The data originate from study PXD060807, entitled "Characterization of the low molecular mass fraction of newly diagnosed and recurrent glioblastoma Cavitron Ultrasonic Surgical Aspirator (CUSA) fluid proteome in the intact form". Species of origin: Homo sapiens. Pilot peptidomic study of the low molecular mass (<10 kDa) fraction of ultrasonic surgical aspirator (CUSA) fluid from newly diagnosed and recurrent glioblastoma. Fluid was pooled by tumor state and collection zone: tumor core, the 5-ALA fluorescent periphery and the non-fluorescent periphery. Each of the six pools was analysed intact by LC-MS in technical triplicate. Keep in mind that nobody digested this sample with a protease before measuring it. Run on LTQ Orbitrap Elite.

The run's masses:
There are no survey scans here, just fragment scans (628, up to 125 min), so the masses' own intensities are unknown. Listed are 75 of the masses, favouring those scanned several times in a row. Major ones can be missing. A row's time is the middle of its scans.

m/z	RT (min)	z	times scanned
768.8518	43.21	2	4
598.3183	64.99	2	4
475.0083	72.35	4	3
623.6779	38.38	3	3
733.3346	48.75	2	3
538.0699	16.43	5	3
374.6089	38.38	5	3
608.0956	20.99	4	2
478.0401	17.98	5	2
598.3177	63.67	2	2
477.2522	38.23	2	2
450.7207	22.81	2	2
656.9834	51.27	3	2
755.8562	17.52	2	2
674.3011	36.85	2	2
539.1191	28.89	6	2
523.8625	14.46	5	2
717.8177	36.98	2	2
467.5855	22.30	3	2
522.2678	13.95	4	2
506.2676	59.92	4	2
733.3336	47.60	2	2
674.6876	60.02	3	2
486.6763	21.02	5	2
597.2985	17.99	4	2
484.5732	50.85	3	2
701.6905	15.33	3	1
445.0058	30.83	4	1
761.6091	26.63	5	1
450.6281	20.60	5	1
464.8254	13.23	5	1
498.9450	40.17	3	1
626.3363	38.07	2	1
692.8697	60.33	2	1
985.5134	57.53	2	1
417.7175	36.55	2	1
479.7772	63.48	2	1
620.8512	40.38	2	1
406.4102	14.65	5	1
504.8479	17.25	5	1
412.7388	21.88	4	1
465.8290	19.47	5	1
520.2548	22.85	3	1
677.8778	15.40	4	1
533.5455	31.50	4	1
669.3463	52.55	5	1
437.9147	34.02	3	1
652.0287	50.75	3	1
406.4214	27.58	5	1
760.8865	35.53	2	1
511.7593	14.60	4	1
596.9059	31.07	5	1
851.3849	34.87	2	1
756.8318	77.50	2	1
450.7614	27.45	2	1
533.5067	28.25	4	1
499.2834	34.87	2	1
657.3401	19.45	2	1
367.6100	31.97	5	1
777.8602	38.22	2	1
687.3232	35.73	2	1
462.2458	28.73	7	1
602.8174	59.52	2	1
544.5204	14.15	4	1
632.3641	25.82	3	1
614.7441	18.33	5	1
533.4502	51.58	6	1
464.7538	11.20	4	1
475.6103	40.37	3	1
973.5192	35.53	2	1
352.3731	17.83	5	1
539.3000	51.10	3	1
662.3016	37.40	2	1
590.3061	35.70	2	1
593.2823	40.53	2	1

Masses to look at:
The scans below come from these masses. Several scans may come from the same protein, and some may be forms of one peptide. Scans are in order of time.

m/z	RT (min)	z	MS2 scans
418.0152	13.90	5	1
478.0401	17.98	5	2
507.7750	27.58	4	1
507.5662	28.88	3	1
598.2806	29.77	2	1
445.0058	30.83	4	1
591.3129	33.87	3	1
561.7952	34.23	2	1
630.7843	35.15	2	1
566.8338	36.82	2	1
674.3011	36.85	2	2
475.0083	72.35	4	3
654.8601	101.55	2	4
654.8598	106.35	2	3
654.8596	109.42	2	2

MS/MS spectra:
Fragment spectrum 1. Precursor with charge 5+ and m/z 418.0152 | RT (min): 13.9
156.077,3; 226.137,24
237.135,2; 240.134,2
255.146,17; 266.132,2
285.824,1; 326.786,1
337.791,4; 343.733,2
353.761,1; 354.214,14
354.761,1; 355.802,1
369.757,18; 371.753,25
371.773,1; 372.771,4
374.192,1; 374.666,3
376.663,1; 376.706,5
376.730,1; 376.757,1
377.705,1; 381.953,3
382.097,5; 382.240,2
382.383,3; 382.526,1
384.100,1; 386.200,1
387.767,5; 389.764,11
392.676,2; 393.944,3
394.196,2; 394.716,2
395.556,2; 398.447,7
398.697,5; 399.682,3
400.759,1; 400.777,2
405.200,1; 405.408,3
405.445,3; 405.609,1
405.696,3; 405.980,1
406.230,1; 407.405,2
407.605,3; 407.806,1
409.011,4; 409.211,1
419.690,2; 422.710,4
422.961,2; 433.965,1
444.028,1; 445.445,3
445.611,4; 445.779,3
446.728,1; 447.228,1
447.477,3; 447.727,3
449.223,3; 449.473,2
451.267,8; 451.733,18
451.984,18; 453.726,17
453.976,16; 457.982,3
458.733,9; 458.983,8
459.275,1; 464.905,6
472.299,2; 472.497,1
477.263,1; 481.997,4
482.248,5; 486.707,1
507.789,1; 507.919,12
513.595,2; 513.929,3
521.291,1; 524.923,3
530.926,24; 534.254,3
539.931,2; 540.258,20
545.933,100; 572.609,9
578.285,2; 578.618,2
Candidate: GSLPQKSHGRTQDENPVVH (90%)
Labelled peaks:
- 156.08: y(1)
- 255.15: y(2)
- 354.21: y(3)
- 451.27: y(4)
- 226.14: y(4)^2
- 464.91: b(13)^3
- 507.92: b(14)^3
- 545.93: b(15)^3
- 578.29: b(16)^3
- 237.14: y(2)-18
- 240.13: b(3)-18
- 578.62: b(16)^3 M+1

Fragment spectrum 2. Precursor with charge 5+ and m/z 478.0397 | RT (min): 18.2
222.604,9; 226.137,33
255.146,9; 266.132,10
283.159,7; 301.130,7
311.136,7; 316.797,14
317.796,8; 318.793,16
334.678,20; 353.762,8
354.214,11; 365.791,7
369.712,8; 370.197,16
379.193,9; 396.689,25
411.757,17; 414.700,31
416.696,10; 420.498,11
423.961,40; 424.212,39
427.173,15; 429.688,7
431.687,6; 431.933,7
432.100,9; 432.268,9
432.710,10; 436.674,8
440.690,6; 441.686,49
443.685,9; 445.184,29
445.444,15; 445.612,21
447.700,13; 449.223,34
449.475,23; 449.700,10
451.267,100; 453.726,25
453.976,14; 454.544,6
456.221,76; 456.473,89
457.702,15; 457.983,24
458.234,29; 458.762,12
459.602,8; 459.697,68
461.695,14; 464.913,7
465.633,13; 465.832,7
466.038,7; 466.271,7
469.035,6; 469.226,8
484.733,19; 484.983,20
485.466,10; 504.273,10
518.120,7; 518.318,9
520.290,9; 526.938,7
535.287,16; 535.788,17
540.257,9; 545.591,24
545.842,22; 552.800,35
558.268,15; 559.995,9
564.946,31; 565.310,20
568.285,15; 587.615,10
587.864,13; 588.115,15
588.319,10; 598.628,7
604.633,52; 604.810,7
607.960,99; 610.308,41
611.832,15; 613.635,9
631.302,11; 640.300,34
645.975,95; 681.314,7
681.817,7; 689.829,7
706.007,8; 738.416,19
Compared with scan 1, the neutral mass is about 300.12 Da heavier. Recurring here: scan 1's y(2), y(3), y(4) and y(4)^2. Moved by the same mass, divided by the ion's charge: scan 1's b(13)^3 to 564.95 (b(15)^3 here), b(14)^3 to 607.96 (b(16)^3 here), b(15)^3 to 645.98 (b(17)^3 here).
Candidate: HYGSLPQKSHGRTQDENPVVH (99%)
Labelled peaks:
- 255.15: y(2)
- 354.21: y(3)
- 451.27: y(4)
- 226.14: y(4)^2
- 565.31: y(5)
- 283.16: y(5)^2
- 469.23: y(8)^2
- 610.31: y(16)^3
- 301.13: b(2)
- 445.18: b(4)
- 558.27: b(5)
- 568.29: b(10)^2
- 379.19: b(10)^3
- 564.95: b(15)^3
- 607.96: b(16)^3
- 645.98: b(17)^3
- 427.17: b(4)-18
- 540.26: b(5)-18

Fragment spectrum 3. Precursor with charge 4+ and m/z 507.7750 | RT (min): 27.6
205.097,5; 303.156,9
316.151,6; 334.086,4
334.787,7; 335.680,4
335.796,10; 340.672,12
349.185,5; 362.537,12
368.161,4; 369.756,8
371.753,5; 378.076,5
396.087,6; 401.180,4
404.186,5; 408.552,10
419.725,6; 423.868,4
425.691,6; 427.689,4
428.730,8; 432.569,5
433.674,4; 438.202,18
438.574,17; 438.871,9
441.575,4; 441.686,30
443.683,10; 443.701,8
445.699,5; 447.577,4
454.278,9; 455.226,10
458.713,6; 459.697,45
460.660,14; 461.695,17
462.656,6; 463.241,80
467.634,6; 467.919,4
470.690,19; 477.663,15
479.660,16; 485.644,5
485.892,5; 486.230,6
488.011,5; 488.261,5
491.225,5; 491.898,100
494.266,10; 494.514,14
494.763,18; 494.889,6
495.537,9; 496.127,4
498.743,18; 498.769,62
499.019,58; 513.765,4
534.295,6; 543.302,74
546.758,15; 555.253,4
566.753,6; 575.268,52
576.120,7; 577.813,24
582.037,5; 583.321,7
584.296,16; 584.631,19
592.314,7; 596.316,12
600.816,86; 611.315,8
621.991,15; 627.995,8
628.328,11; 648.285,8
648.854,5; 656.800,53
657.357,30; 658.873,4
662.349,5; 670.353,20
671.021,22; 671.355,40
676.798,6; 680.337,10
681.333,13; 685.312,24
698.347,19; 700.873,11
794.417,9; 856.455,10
Candidate: QIRETSLDTKSVSEGHLK (99%)
Labelled peaks:
- 454.28: y(4)
- 583.32: y(5)
- 670.35: y(6)
- 335.68: y(6)^2
- 856.46: y(8)
- 428.73: y(8)^2
- 543.30: y(10)^2
- 362.54: y(10)^3
- 600.82: y(11)^2
- 657.36: y(12)^2
- 438.57: y(12)^3
- 700.87: y(13)^2
- 596.32: y(16)^3
- 628.00: b(17)^3
- 419.73: y(8)-18^2
- 534.30: y(10)-18^2
- 611.32: b(5)-17
- 698.35: b(6)-17
- 349.19: b(6)-18^2
- 463.24: b(8)-18^2
- 513.77: b(9)-18^2
- 577.81: b(10)-18^2
- 671.36: b(12)-17^2
- 316.15: int. SLD
- 628.33: b(17)^3 M+1

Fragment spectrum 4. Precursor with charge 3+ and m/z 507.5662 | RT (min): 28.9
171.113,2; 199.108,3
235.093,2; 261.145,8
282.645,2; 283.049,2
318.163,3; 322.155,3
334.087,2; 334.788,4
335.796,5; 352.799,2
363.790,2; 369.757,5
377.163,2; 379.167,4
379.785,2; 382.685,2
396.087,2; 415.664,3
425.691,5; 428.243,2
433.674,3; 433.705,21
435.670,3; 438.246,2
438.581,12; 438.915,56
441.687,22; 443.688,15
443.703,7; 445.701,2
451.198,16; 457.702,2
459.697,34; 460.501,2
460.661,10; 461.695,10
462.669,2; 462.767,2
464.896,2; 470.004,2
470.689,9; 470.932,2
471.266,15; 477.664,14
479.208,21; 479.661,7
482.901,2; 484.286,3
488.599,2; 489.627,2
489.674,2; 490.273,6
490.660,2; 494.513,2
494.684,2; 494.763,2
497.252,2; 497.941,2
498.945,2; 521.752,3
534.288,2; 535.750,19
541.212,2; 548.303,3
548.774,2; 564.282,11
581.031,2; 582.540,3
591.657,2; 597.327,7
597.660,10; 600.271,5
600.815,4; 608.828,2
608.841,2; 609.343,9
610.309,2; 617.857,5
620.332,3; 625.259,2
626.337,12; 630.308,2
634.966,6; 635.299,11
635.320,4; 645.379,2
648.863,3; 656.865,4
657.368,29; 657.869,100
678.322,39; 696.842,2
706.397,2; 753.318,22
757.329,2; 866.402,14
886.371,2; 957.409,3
Candidate: unknown

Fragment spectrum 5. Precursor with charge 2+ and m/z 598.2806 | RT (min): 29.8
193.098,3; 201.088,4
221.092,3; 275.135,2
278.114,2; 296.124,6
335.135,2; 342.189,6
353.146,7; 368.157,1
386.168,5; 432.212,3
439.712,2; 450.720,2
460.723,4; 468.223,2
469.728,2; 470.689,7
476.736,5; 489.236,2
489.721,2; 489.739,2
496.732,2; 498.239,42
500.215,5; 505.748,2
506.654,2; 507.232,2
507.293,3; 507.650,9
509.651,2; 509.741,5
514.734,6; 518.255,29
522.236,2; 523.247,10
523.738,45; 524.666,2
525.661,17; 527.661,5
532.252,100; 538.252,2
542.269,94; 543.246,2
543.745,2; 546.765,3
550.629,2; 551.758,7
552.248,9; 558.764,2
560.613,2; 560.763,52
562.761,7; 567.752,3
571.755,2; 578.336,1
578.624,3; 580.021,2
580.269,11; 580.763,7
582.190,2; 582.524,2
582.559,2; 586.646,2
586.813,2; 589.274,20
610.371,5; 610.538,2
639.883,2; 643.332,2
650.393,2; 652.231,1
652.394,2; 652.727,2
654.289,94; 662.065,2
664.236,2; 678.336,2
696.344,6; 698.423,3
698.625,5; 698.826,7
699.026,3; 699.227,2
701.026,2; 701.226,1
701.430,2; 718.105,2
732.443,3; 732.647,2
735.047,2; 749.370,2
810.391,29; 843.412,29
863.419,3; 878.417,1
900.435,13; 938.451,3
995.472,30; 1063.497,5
Candidate: AEGQRPGFGYGG (99%)
Labelled peaks:
- 296.12: y(3)
- 353.15: y(4)
- 500.22: y(5)
- 654.29: y(7)
- 810.39: y(8)
- 938.45: y(9)
- 469.73: y(9)^2
- 995.47: y(10)
- 498.24: y(10)^2
- 562.76: y(11)^2
- 201.09: b(2)
- 386.17: b(4)
- 542.27: b(5)
- 696.34: b(7)
- 843.41: b(8)
- 900.44: b(9)
- 450.72: b(9)^2
- 1063.50: b(10)
- 532.25: b(10)^2
- 560.76: b(11)^2
- 278.11: y(3)-18
- 335.14: y(4)-18
- 489.72: y(10)-17^2
- 368.16: b(4)-18
- 678.34: b(7)-18
- 523.25: b(10)-18^2
- 523.74: b(10)-17^2
- 551.76: b(11)-18^2
- 552.25: b(11)-17^2
- 589.27: prec-18^2
- 193.10: int. GY-28
- 221.09: int. GY
- 342.19: int. GQR
- 522.24: int. PGFGY

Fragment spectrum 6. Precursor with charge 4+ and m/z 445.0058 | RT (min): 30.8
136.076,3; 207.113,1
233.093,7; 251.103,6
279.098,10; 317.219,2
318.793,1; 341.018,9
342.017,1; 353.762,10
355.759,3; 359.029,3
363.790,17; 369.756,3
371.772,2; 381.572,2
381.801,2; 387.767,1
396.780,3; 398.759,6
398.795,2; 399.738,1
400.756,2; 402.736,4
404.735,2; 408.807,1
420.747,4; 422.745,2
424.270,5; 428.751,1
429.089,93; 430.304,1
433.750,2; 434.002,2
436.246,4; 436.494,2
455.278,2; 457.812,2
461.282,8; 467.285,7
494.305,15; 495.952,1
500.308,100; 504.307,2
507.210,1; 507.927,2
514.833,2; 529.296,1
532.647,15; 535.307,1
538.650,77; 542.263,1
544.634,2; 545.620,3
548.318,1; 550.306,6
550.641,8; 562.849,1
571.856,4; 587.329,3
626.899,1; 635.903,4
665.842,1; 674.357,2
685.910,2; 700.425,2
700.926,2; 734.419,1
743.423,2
Candidate: YDVEKNNSRIKLGLK (50%); else YDVEKNNSRIKLGIK (50%)
These differ only by I and L, which have the same mass.
Labelled peaks for the leading candidate:
- 317.22: y(3)
- 430.30: y(4)
- 457.81: y(8)^2
- 514.83: y(9)^2
- 571.86: y(10)^2
- 381.57: y(10)^3
- 635.90: y(11)^2
- 424.27: y(11)^3
- 700.43: y(12)^2
- 467.29: y(12)^3
- 500.31: y(13)^3
- 538.65: y(14)^3
- 279.10: b(2)
- 507.21: b(4)
- 674.36: b(11)^2
- 562.85: y(10)-18^2
- 626.90: y(11)-18^2
- 665.84: b(11)-17^2
- 251.10: a(2)
- 136.08: immonium Y
- 700.93: y(12)^2 M+1

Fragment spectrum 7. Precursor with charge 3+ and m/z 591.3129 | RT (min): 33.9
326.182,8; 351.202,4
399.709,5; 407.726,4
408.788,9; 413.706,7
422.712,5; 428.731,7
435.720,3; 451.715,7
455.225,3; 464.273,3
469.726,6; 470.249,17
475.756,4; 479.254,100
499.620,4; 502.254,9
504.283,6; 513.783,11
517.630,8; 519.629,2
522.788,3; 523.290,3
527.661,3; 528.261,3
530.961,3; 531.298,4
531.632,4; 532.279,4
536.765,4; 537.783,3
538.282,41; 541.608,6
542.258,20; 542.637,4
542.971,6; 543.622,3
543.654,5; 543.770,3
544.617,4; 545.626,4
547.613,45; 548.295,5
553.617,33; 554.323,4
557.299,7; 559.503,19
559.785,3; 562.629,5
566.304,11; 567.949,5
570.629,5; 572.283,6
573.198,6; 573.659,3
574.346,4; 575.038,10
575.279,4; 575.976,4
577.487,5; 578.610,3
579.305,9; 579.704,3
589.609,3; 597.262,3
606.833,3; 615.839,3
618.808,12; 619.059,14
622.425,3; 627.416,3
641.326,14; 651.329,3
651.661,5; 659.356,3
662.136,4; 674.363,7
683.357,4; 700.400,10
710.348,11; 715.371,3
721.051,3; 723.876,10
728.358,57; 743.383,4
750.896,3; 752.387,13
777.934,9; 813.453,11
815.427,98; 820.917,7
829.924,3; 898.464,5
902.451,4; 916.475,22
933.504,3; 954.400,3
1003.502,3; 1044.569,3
Candidate: IRETSLDTKSVSEGHL (99%)
Labelled peaks:
- 326.18: y(3)
- 455.23: y(4)
- 542.26: y(5)
- 641.33: y(6)
- 728.36: y(7)
- 428.73: y(8)^2
- 479.25: y(9)^2
- 536.77: y(10)^2
- 829.92: y(15)^2
- 553.62: y(15)^3
- 700.40: b(6)
- 815.43: b(7)
- 916.48: b(8)
- 1044.57: b(9)
- 522.79: b(9)^2
- 566.30: b(10)^2
- 615.84: b(11)^2
- 659.36: b(12)^2
- 723.88: b(13)^2
- 752.39: b(14)^2
- 820.92: b(15)^2
- 710.35: y(7)-18
- 470.25: y(9)-18^2
- 898.46: b(8)-18
- 513.78: b(9)-18^2
- 557.30: b(10)-18^2
- 606.83: b(11)-18^2
- 743.38: b(14)-18^2
- 523.29: b(9)^2 M+1

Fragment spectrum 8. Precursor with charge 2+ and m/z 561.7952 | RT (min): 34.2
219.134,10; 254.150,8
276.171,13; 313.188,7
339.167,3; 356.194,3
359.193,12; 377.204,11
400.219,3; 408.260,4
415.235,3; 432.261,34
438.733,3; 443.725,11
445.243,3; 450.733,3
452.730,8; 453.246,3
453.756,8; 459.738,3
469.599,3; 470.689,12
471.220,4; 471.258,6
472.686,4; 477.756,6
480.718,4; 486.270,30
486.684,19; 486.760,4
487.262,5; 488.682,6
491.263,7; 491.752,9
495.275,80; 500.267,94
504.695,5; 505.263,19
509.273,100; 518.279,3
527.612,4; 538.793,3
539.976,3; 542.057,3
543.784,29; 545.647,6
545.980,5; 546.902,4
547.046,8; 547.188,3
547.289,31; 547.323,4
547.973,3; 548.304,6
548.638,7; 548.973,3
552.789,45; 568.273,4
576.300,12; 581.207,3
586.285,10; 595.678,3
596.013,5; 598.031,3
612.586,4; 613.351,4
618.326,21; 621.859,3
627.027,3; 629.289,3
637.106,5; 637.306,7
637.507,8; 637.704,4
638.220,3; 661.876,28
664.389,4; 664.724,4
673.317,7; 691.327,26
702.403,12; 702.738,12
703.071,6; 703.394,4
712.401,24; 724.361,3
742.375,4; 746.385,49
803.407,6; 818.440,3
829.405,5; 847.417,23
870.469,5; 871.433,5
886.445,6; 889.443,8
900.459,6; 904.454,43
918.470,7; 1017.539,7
Candidate: FKGVDAQGTLS (99%)
Labelled peaks:
- 219.13: y(2)
- 377.20: y(4)
- 505.26: y(5)
- 576.30: y(6)
- 691.33: y(7)
- 847.42: y(9)
- 276.17: b(2)
- 432.26: b(4)
- 547.29: b(5)
- 618.33: b(6)
- 746.39: b(7)
- 803.41: b(8)
- 904.45: b(9)
- 452.73: b(9)^2
- 1017.54: b(10)
- 509.27: b(10)^2
- 359.19: y(4)-18
- 673.32: y(7)-18
- 829.41: y(9)-18
- 415.24: b(4)-17
- 886.45: b(9)-18
- 443.73: b(9)-18^2
- 500.27: b(10)-18^2
- 552.79: prec-18^2
- 400.22: int. KGVD

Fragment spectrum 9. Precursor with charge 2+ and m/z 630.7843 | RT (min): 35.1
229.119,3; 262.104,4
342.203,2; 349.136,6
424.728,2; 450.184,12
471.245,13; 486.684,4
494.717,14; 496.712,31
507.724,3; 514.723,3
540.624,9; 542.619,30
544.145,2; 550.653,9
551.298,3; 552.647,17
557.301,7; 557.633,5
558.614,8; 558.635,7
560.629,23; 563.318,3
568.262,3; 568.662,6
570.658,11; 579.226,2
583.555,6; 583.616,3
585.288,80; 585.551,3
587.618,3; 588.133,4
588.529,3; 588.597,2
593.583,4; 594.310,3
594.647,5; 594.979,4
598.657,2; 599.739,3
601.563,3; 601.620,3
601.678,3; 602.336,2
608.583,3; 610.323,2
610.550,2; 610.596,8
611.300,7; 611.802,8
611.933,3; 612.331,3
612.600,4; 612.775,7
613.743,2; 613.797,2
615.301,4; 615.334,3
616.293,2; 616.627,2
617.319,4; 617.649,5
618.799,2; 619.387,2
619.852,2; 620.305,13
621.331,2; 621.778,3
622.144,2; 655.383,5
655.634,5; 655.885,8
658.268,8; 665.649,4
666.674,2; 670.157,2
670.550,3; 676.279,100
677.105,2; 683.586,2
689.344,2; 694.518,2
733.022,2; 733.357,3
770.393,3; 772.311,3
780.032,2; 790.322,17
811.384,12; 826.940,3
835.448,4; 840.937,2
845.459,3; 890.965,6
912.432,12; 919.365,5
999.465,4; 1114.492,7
Candidate: VEIENPETSDQ (99%)
Labelled peaks:
- 262.10: y(2)
- 349.14: y(3)
- 450.18: y(4)
- 579.23: y(5)
- 676.28: y(6)
- 790.32: y(7)
- 919.37: y(8)
- 229.12: b(2)
- 342.20: b(3)
- 471.25: b(4)
- 585.29: b(5)
- 811.38: b(7)
- 912.43: b(8)
- 999.47: b(9)
- 1114.49: b(10)
- 658.27: y(6)-18
- 772.31: y(7)-18
- 568.26: b(5)-17
- 621.78: prec-18^2

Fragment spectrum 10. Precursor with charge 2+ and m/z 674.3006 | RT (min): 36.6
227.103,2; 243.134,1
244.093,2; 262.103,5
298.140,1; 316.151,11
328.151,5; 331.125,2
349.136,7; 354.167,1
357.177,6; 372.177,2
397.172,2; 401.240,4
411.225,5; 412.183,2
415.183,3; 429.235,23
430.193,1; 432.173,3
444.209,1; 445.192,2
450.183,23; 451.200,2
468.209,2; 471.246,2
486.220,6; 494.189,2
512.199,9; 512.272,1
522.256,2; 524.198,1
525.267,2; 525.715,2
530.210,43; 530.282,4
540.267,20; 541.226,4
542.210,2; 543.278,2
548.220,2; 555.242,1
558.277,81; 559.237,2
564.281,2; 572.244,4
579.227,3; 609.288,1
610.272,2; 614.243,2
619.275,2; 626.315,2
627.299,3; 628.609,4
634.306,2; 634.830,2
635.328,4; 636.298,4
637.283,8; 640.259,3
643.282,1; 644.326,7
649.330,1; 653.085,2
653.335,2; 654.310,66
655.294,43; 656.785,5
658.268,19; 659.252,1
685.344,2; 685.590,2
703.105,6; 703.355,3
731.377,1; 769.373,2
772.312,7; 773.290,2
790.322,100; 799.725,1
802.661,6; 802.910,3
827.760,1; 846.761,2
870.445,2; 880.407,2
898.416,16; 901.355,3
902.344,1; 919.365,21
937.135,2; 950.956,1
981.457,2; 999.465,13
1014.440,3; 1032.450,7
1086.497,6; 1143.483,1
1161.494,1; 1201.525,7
Against scan 9, this peptide measures about 87.03 Da heavier. Recurring here: that scan's y(2), y(3), y(4), y(5), y(7) and y(8). Shifted by that mass: that scan's b(2) to 316.15 (b(3) here), b(3) to 429.24 (b(4) here), b(4) to 558.28 (b(5) here), b(7) to 898.42 (b(8) here), b(8) to 999.47 (b(9) here).
Candidate: SVEIENPETSDQ (99%)
Labelled peaks:
- 262.10: y(2)
- 349.14: y(3)
- 450.18: y(4)
- 579.23: y(5)
- 790.32: y(7)
- 919.37: y(8)
- 1032.45: y(9)
- 1161.49: y(10)
- 316.15: b(3)
- 429.24: b(4)
- 558.28: b(5)
- 769.37: b(7)
- 898.42: b(8)
- 999.47: b(9)
- 1086.50: b(10)
- 1201.53: b(11)
- 244.09: y(2)-18
- 331.13: y(3)-18
- 432.17: y(4)-18
- 658.27: y(6)-18
- 659.25: y(6)-17
- 772.31: y(7)-18
- 773.29: y(7)-17
- 901.36: y(8)-18
- 902.34: y(8)-17
- 1014.44: y(9)-18
- 1143.48: y(10)-18
- 298.14: b(3)-18
- 411.23: b(4)-18
- 540.27: b(5)-18
- 654.31: b(6)-18
- 655.29: b(6)-17
- 880.41: b(8)-18
- 981.46: b(9)-18
- 401.24: a(4)
- 530.28: a(5)
- 227.10: int. PE
- 243.13: int. EI
- 328.15: int. PET
- 354.17: int. EIE-18
- 357.18: int. IEN
- 372.18: int. EIE
- 415.18: int. PETS
- 471.25: int. VEIE
- 486.22: int. EIEN
- 530.21: int. PETSD

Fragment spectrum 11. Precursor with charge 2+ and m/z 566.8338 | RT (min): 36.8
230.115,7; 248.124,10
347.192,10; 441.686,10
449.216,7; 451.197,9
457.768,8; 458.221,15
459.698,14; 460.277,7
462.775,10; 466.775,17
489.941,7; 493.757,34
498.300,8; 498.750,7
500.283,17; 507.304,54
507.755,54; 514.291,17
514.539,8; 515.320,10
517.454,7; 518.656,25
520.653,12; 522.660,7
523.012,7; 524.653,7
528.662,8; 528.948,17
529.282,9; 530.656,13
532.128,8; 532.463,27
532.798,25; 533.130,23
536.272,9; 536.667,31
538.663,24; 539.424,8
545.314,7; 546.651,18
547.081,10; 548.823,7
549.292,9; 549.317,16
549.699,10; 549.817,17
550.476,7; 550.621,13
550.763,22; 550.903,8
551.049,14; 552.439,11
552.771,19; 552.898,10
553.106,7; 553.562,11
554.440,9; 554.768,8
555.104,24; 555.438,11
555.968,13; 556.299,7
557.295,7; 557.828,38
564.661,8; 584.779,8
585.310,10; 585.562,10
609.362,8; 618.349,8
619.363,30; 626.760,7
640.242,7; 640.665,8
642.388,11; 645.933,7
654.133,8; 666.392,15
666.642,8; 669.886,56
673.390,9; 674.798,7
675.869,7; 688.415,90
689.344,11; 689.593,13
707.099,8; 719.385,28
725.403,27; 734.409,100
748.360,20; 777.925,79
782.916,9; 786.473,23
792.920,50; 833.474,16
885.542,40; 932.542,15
Candidate: SLVSKGTLVQT (99%)
Labelled peaks:
- 248.12: y(2)
- 347.19: y(3)
- 460.28: y(4)
- 618.35: y(6)
- 833.47: y(8)
- 932.54: y(9)
- 466.78: y(9)^2
- 515.32: b(5)
- 673.39: b(7)
- 786.47: b(8)
- 885.54: b(9)
- 507.30: b(10)^2
- 230.12: y(2)-18
- 457.77: y(9)-18^2
- 557.83: prec-18^2

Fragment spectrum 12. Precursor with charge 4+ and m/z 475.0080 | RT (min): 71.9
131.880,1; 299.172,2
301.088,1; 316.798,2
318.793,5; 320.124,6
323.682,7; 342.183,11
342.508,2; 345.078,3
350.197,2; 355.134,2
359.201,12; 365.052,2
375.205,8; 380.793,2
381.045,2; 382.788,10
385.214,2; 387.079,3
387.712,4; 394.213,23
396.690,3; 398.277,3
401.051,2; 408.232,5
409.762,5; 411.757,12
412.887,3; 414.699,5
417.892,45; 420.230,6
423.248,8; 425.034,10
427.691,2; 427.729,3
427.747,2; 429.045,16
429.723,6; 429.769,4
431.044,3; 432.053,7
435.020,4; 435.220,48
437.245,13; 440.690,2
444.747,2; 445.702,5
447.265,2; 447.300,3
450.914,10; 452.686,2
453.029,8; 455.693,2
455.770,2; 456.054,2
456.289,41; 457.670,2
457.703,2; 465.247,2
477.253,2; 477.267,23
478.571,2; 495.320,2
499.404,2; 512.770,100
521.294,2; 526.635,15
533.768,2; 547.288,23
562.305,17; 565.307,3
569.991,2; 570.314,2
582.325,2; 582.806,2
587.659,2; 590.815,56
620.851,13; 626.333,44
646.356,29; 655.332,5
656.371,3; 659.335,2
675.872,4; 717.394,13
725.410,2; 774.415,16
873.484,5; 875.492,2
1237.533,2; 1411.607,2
Candidate: DKGVFVAGYESLKKNEI (90%)
Labelled peaks:
- 562.31: y(9)^2
- 375.21: y(9)^3
- 590.82: y(10)^2
- 394.21: y(10)^3
- 626.33: y(11)^2
- 417.89: y(11)^3
- 675.87: y(12)^2
- 450.91: y(12)^3
- 547.29: b(5)
- 646.36: b(6)
- 323.68: b(6)^2
- 717.39: b(7)
- 359.20: b(7)^2
- 774.42: b(8)
- 387.71: b(8)^2
- 533.77: b(10)^2
- 350.20: b(7)-18^2

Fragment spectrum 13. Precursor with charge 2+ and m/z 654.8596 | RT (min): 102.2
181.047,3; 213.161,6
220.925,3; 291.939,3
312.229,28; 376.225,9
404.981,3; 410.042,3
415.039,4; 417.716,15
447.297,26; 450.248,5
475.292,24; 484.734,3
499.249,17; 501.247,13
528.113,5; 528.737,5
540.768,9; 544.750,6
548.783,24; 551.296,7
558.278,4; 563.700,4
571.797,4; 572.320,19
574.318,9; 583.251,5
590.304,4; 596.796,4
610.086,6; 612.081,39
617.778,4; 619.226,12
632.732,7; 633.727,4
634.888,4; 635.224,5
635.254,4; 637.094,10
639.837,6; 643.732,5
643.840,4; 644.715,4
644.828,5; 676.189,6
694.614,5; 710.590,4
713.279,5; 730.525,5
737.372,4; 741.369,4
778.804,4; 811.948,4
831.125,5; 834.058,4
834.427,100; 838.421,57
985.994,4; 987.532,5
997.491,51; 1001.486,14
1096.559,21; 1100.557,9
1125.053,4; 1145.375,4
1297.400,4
Candidate: unknown

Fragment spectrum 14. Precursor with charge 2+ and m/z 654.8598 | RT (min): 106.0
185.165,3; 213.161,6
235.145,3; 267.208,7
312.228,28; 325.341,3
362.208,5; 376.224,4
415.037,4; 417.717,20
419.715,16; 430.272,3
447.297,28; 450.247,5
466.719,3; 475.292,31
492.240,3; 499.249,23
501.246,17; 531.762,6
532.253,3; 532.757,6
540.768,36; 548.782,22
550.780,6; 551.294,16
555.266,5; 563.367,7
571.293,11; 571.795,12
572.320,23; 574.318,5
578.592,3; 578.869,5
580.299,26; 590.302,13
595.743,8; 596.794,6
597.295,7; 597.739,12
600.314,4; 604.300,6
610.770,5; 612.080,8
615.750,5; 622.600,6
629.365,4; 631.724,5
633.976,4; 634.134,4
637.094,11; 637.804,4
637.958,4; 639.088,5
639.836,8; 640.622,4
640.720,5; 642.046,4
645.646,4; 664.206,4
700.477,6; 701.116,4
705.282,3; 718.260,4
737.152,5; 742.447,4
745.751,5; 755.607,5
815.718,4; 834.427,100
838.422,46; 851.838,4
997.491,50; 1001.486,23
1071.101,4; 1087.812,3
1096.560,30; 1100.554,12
Candidate: LVVYPWTQRF (90%)
Labelled peaks:
- 450.25: y(3)
- 551.29: y(4)
- 834.43: y(6)
- 417.72: y(6)^2
- 997.49: y(7)
- 499.25: y(7)^2
- 1096.56: y(8)
- 548.78: y(8)^2
- 213.16: b(2)
- 312.23: b(3)
- 475.29: b(4)
- 572.32: b(9)^2
- 185.17: a(2)
- 447.30: a(4)
- 362.21: int. VVY

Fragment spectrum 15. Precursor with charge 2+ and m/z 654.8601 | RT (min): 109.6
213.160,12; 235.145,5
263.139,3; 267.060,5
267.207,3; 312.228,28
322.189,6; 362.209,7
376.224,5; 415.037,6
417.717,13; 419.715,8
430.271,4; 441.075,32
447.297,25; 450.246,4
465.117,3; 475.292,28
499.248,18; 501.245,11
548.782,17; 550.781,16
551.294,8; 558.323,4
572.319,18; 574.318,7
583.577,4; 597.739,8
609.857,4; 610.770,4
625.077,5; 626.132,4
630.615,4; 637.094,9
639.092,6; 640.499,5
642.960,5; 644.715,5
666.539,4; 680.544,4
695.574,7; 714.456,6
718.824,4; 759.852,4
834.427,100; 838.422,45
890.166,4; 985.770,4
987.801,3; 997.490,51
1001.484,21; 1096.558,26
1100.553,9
The same precursor as scan 14, but 4 min later. The peaks in common include that scan's y(3), y(4), y(6), y(6)^2, y(7), y(7)^2, y(8) and y(8)^2.
Candidate: LVVYPWTQRF (90%)
Labelled peaks:
- 322.19: y(2)
- 450.25: y(3)
- 551.29: y(4)
- 834.43: y(6)
- 417.72: y(6)^2
- 997.49: y(7)
- 499.25: y(7)^2
- 1096.56: y(8)
- 548.78: y(8)^2
- 213.16: b(2)
- 312.23: b(3)
- 475.29: b(4)
- 572.32: b(9)^2
- 447.30: a(4)
- 235.15: int. VY-28
- 263.14: int. VY
- 362.21: int. VVY

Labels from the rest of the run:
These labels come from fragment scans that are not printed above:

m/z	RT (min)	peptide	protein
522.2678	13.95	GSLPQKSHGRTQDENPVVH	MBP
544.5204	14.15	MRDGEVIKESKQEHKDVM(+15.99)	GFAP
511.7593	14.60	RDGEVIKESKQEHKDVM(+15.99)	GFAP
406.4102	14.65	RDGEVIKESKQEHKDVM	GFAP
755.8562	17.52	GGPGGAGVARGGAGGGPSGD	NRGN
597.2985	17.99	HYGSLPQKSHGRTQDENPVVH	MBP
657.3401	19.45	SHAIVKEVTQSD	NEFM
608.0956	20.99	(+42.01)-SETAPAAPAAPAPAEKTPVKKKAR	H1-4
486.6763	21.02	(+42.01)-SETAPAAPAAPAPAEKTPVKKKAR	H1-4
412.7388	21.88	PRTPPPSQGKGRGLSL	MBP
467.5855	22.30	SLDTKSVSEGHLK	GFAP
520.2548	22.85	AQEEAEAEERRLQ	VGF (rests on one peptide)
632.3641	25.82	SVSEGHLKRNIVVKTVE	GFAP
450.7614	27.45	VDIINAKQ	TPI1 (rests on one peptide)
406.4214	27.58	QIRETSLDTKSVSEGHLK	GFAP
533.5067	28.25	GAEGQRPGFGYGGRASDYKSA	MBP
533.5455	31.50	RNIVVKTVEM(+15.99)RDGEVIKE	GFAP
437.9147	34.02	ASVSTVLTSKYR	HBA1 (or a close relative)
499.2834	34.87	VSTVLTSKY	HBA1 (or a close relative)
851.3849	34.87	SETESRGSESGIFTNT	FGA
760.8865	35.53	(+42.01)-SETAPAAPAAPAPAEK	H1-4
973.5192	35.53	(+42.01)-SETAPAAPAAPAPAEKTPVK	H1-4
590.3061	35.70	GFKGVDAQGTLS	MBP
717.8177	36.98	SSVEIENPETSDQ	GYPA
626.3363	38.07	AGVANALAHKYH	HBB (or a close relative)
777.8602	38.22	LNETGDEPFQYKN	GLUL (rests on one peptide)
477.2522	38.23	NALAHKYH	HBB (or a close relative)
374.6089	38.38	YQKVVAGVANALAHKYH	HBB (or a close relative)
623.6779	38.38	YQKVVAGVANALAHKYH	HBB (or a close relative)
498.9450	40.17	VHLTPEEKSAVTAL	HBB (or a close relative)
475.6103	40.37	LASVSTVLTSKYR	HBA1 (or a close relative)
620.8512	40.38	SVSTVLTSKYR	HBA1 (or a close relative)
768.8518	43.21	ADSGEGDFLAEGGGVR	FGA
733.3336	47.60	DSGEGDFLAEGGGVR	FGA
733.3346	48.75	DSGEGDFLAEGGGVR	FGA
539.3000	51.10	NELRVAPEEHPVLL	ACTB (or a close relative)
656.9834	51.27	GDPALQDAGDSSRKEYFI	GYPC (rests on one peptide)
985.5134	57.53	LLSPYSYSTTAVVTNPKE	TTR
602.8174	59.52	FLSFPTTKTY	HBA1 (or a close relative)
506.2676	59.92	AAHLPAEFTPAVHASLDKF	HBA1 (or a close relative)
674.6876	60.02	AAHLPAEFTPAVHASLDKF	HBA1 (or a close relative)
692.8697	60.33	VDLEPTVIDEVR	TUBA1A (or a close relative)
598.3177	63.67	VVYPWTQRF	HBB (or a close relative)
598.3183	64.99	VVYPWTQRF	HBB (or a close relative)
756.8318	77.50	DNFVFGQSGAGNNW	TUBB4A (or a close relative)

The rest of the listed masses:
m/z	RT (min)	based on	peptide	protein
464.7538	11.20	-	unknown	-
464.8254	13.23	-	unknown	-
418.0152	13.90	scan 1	GSLPQKSHGRTQDENPVVH	MBP
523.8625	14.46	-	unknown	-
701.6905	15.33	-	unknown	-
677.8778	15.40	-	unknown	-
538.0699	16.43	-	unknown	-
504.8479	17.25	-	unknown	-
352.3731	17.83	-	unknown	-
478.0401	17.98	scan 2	HYGSLPQKSHGRTQDENPVVH	MBP
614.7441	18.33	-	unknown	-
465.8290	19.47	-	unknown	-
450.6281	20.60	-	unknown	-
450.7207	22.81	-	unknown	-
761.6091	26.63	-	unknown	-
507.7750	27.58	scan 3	QIRETSLDTKSVSEGHLK	GFAP
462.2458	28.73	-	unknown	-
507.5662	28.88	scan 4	unknown	-
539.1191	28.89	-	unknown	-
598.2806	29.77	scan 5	AEGQRPGFGYGG	MBP
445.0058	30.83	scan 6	YDVEKNNSRIKLGLK (I or L uncertain)	H1-4 (or a close relative)
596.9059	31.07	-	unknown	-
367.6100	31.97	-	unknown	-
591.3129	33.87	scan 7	IRETSLDTKSVSEGHL	GFAP
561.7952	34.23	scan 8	FKGVDAQGTLS	MBP
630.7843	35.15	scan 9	VEIENPETSDQ	GYPA
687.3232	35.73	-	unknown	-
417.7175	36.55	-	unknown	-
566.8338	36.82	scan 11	SLVSKGTLVQT	H1-4 (or a close relative)
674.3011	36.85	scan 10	SVEIENPETSDQ	GYPA
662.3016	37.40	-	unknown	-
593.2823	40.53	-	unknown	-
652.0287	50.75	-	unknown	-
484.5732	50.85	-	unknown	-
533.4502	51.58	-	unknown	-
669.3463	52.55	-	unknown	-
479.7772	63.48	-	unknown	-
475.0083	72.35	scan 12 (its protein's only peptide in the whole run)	DKGVFVAGYESLKKNEI	WDR73 (rests on one peptide)
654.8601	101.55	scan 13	unknown	-
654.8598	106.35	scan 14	LVVYPWTQRF	HBB (or a close relative)
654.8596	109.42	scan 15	LVVYPWTQRF	HBB (or a close relative)

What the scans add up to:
- Scans 1, 2, 5 and 8: 4 peptides of Myelin basic protein (MBP, P02686). These scans cover residues 202-222, 252-263 and 275-285 of its 304 residues.
- Scans 3 and 7: 2 peptides of Glial fibrillary acidic protein (GFAP, P14136). These scans cover residues 388-405 of its 432 residues.
- Scans 6 and 11: 2 peptides of Histone H1.4 (H1-4, P10412). These scans cover residues 71-96 of its 219 residues. Each could also come from a close relative.
- Scans 9 and 10: 2 peptides of Glycophorin-A (GYPA, P02724). These scans cover residues 139-150 of its 150 residues.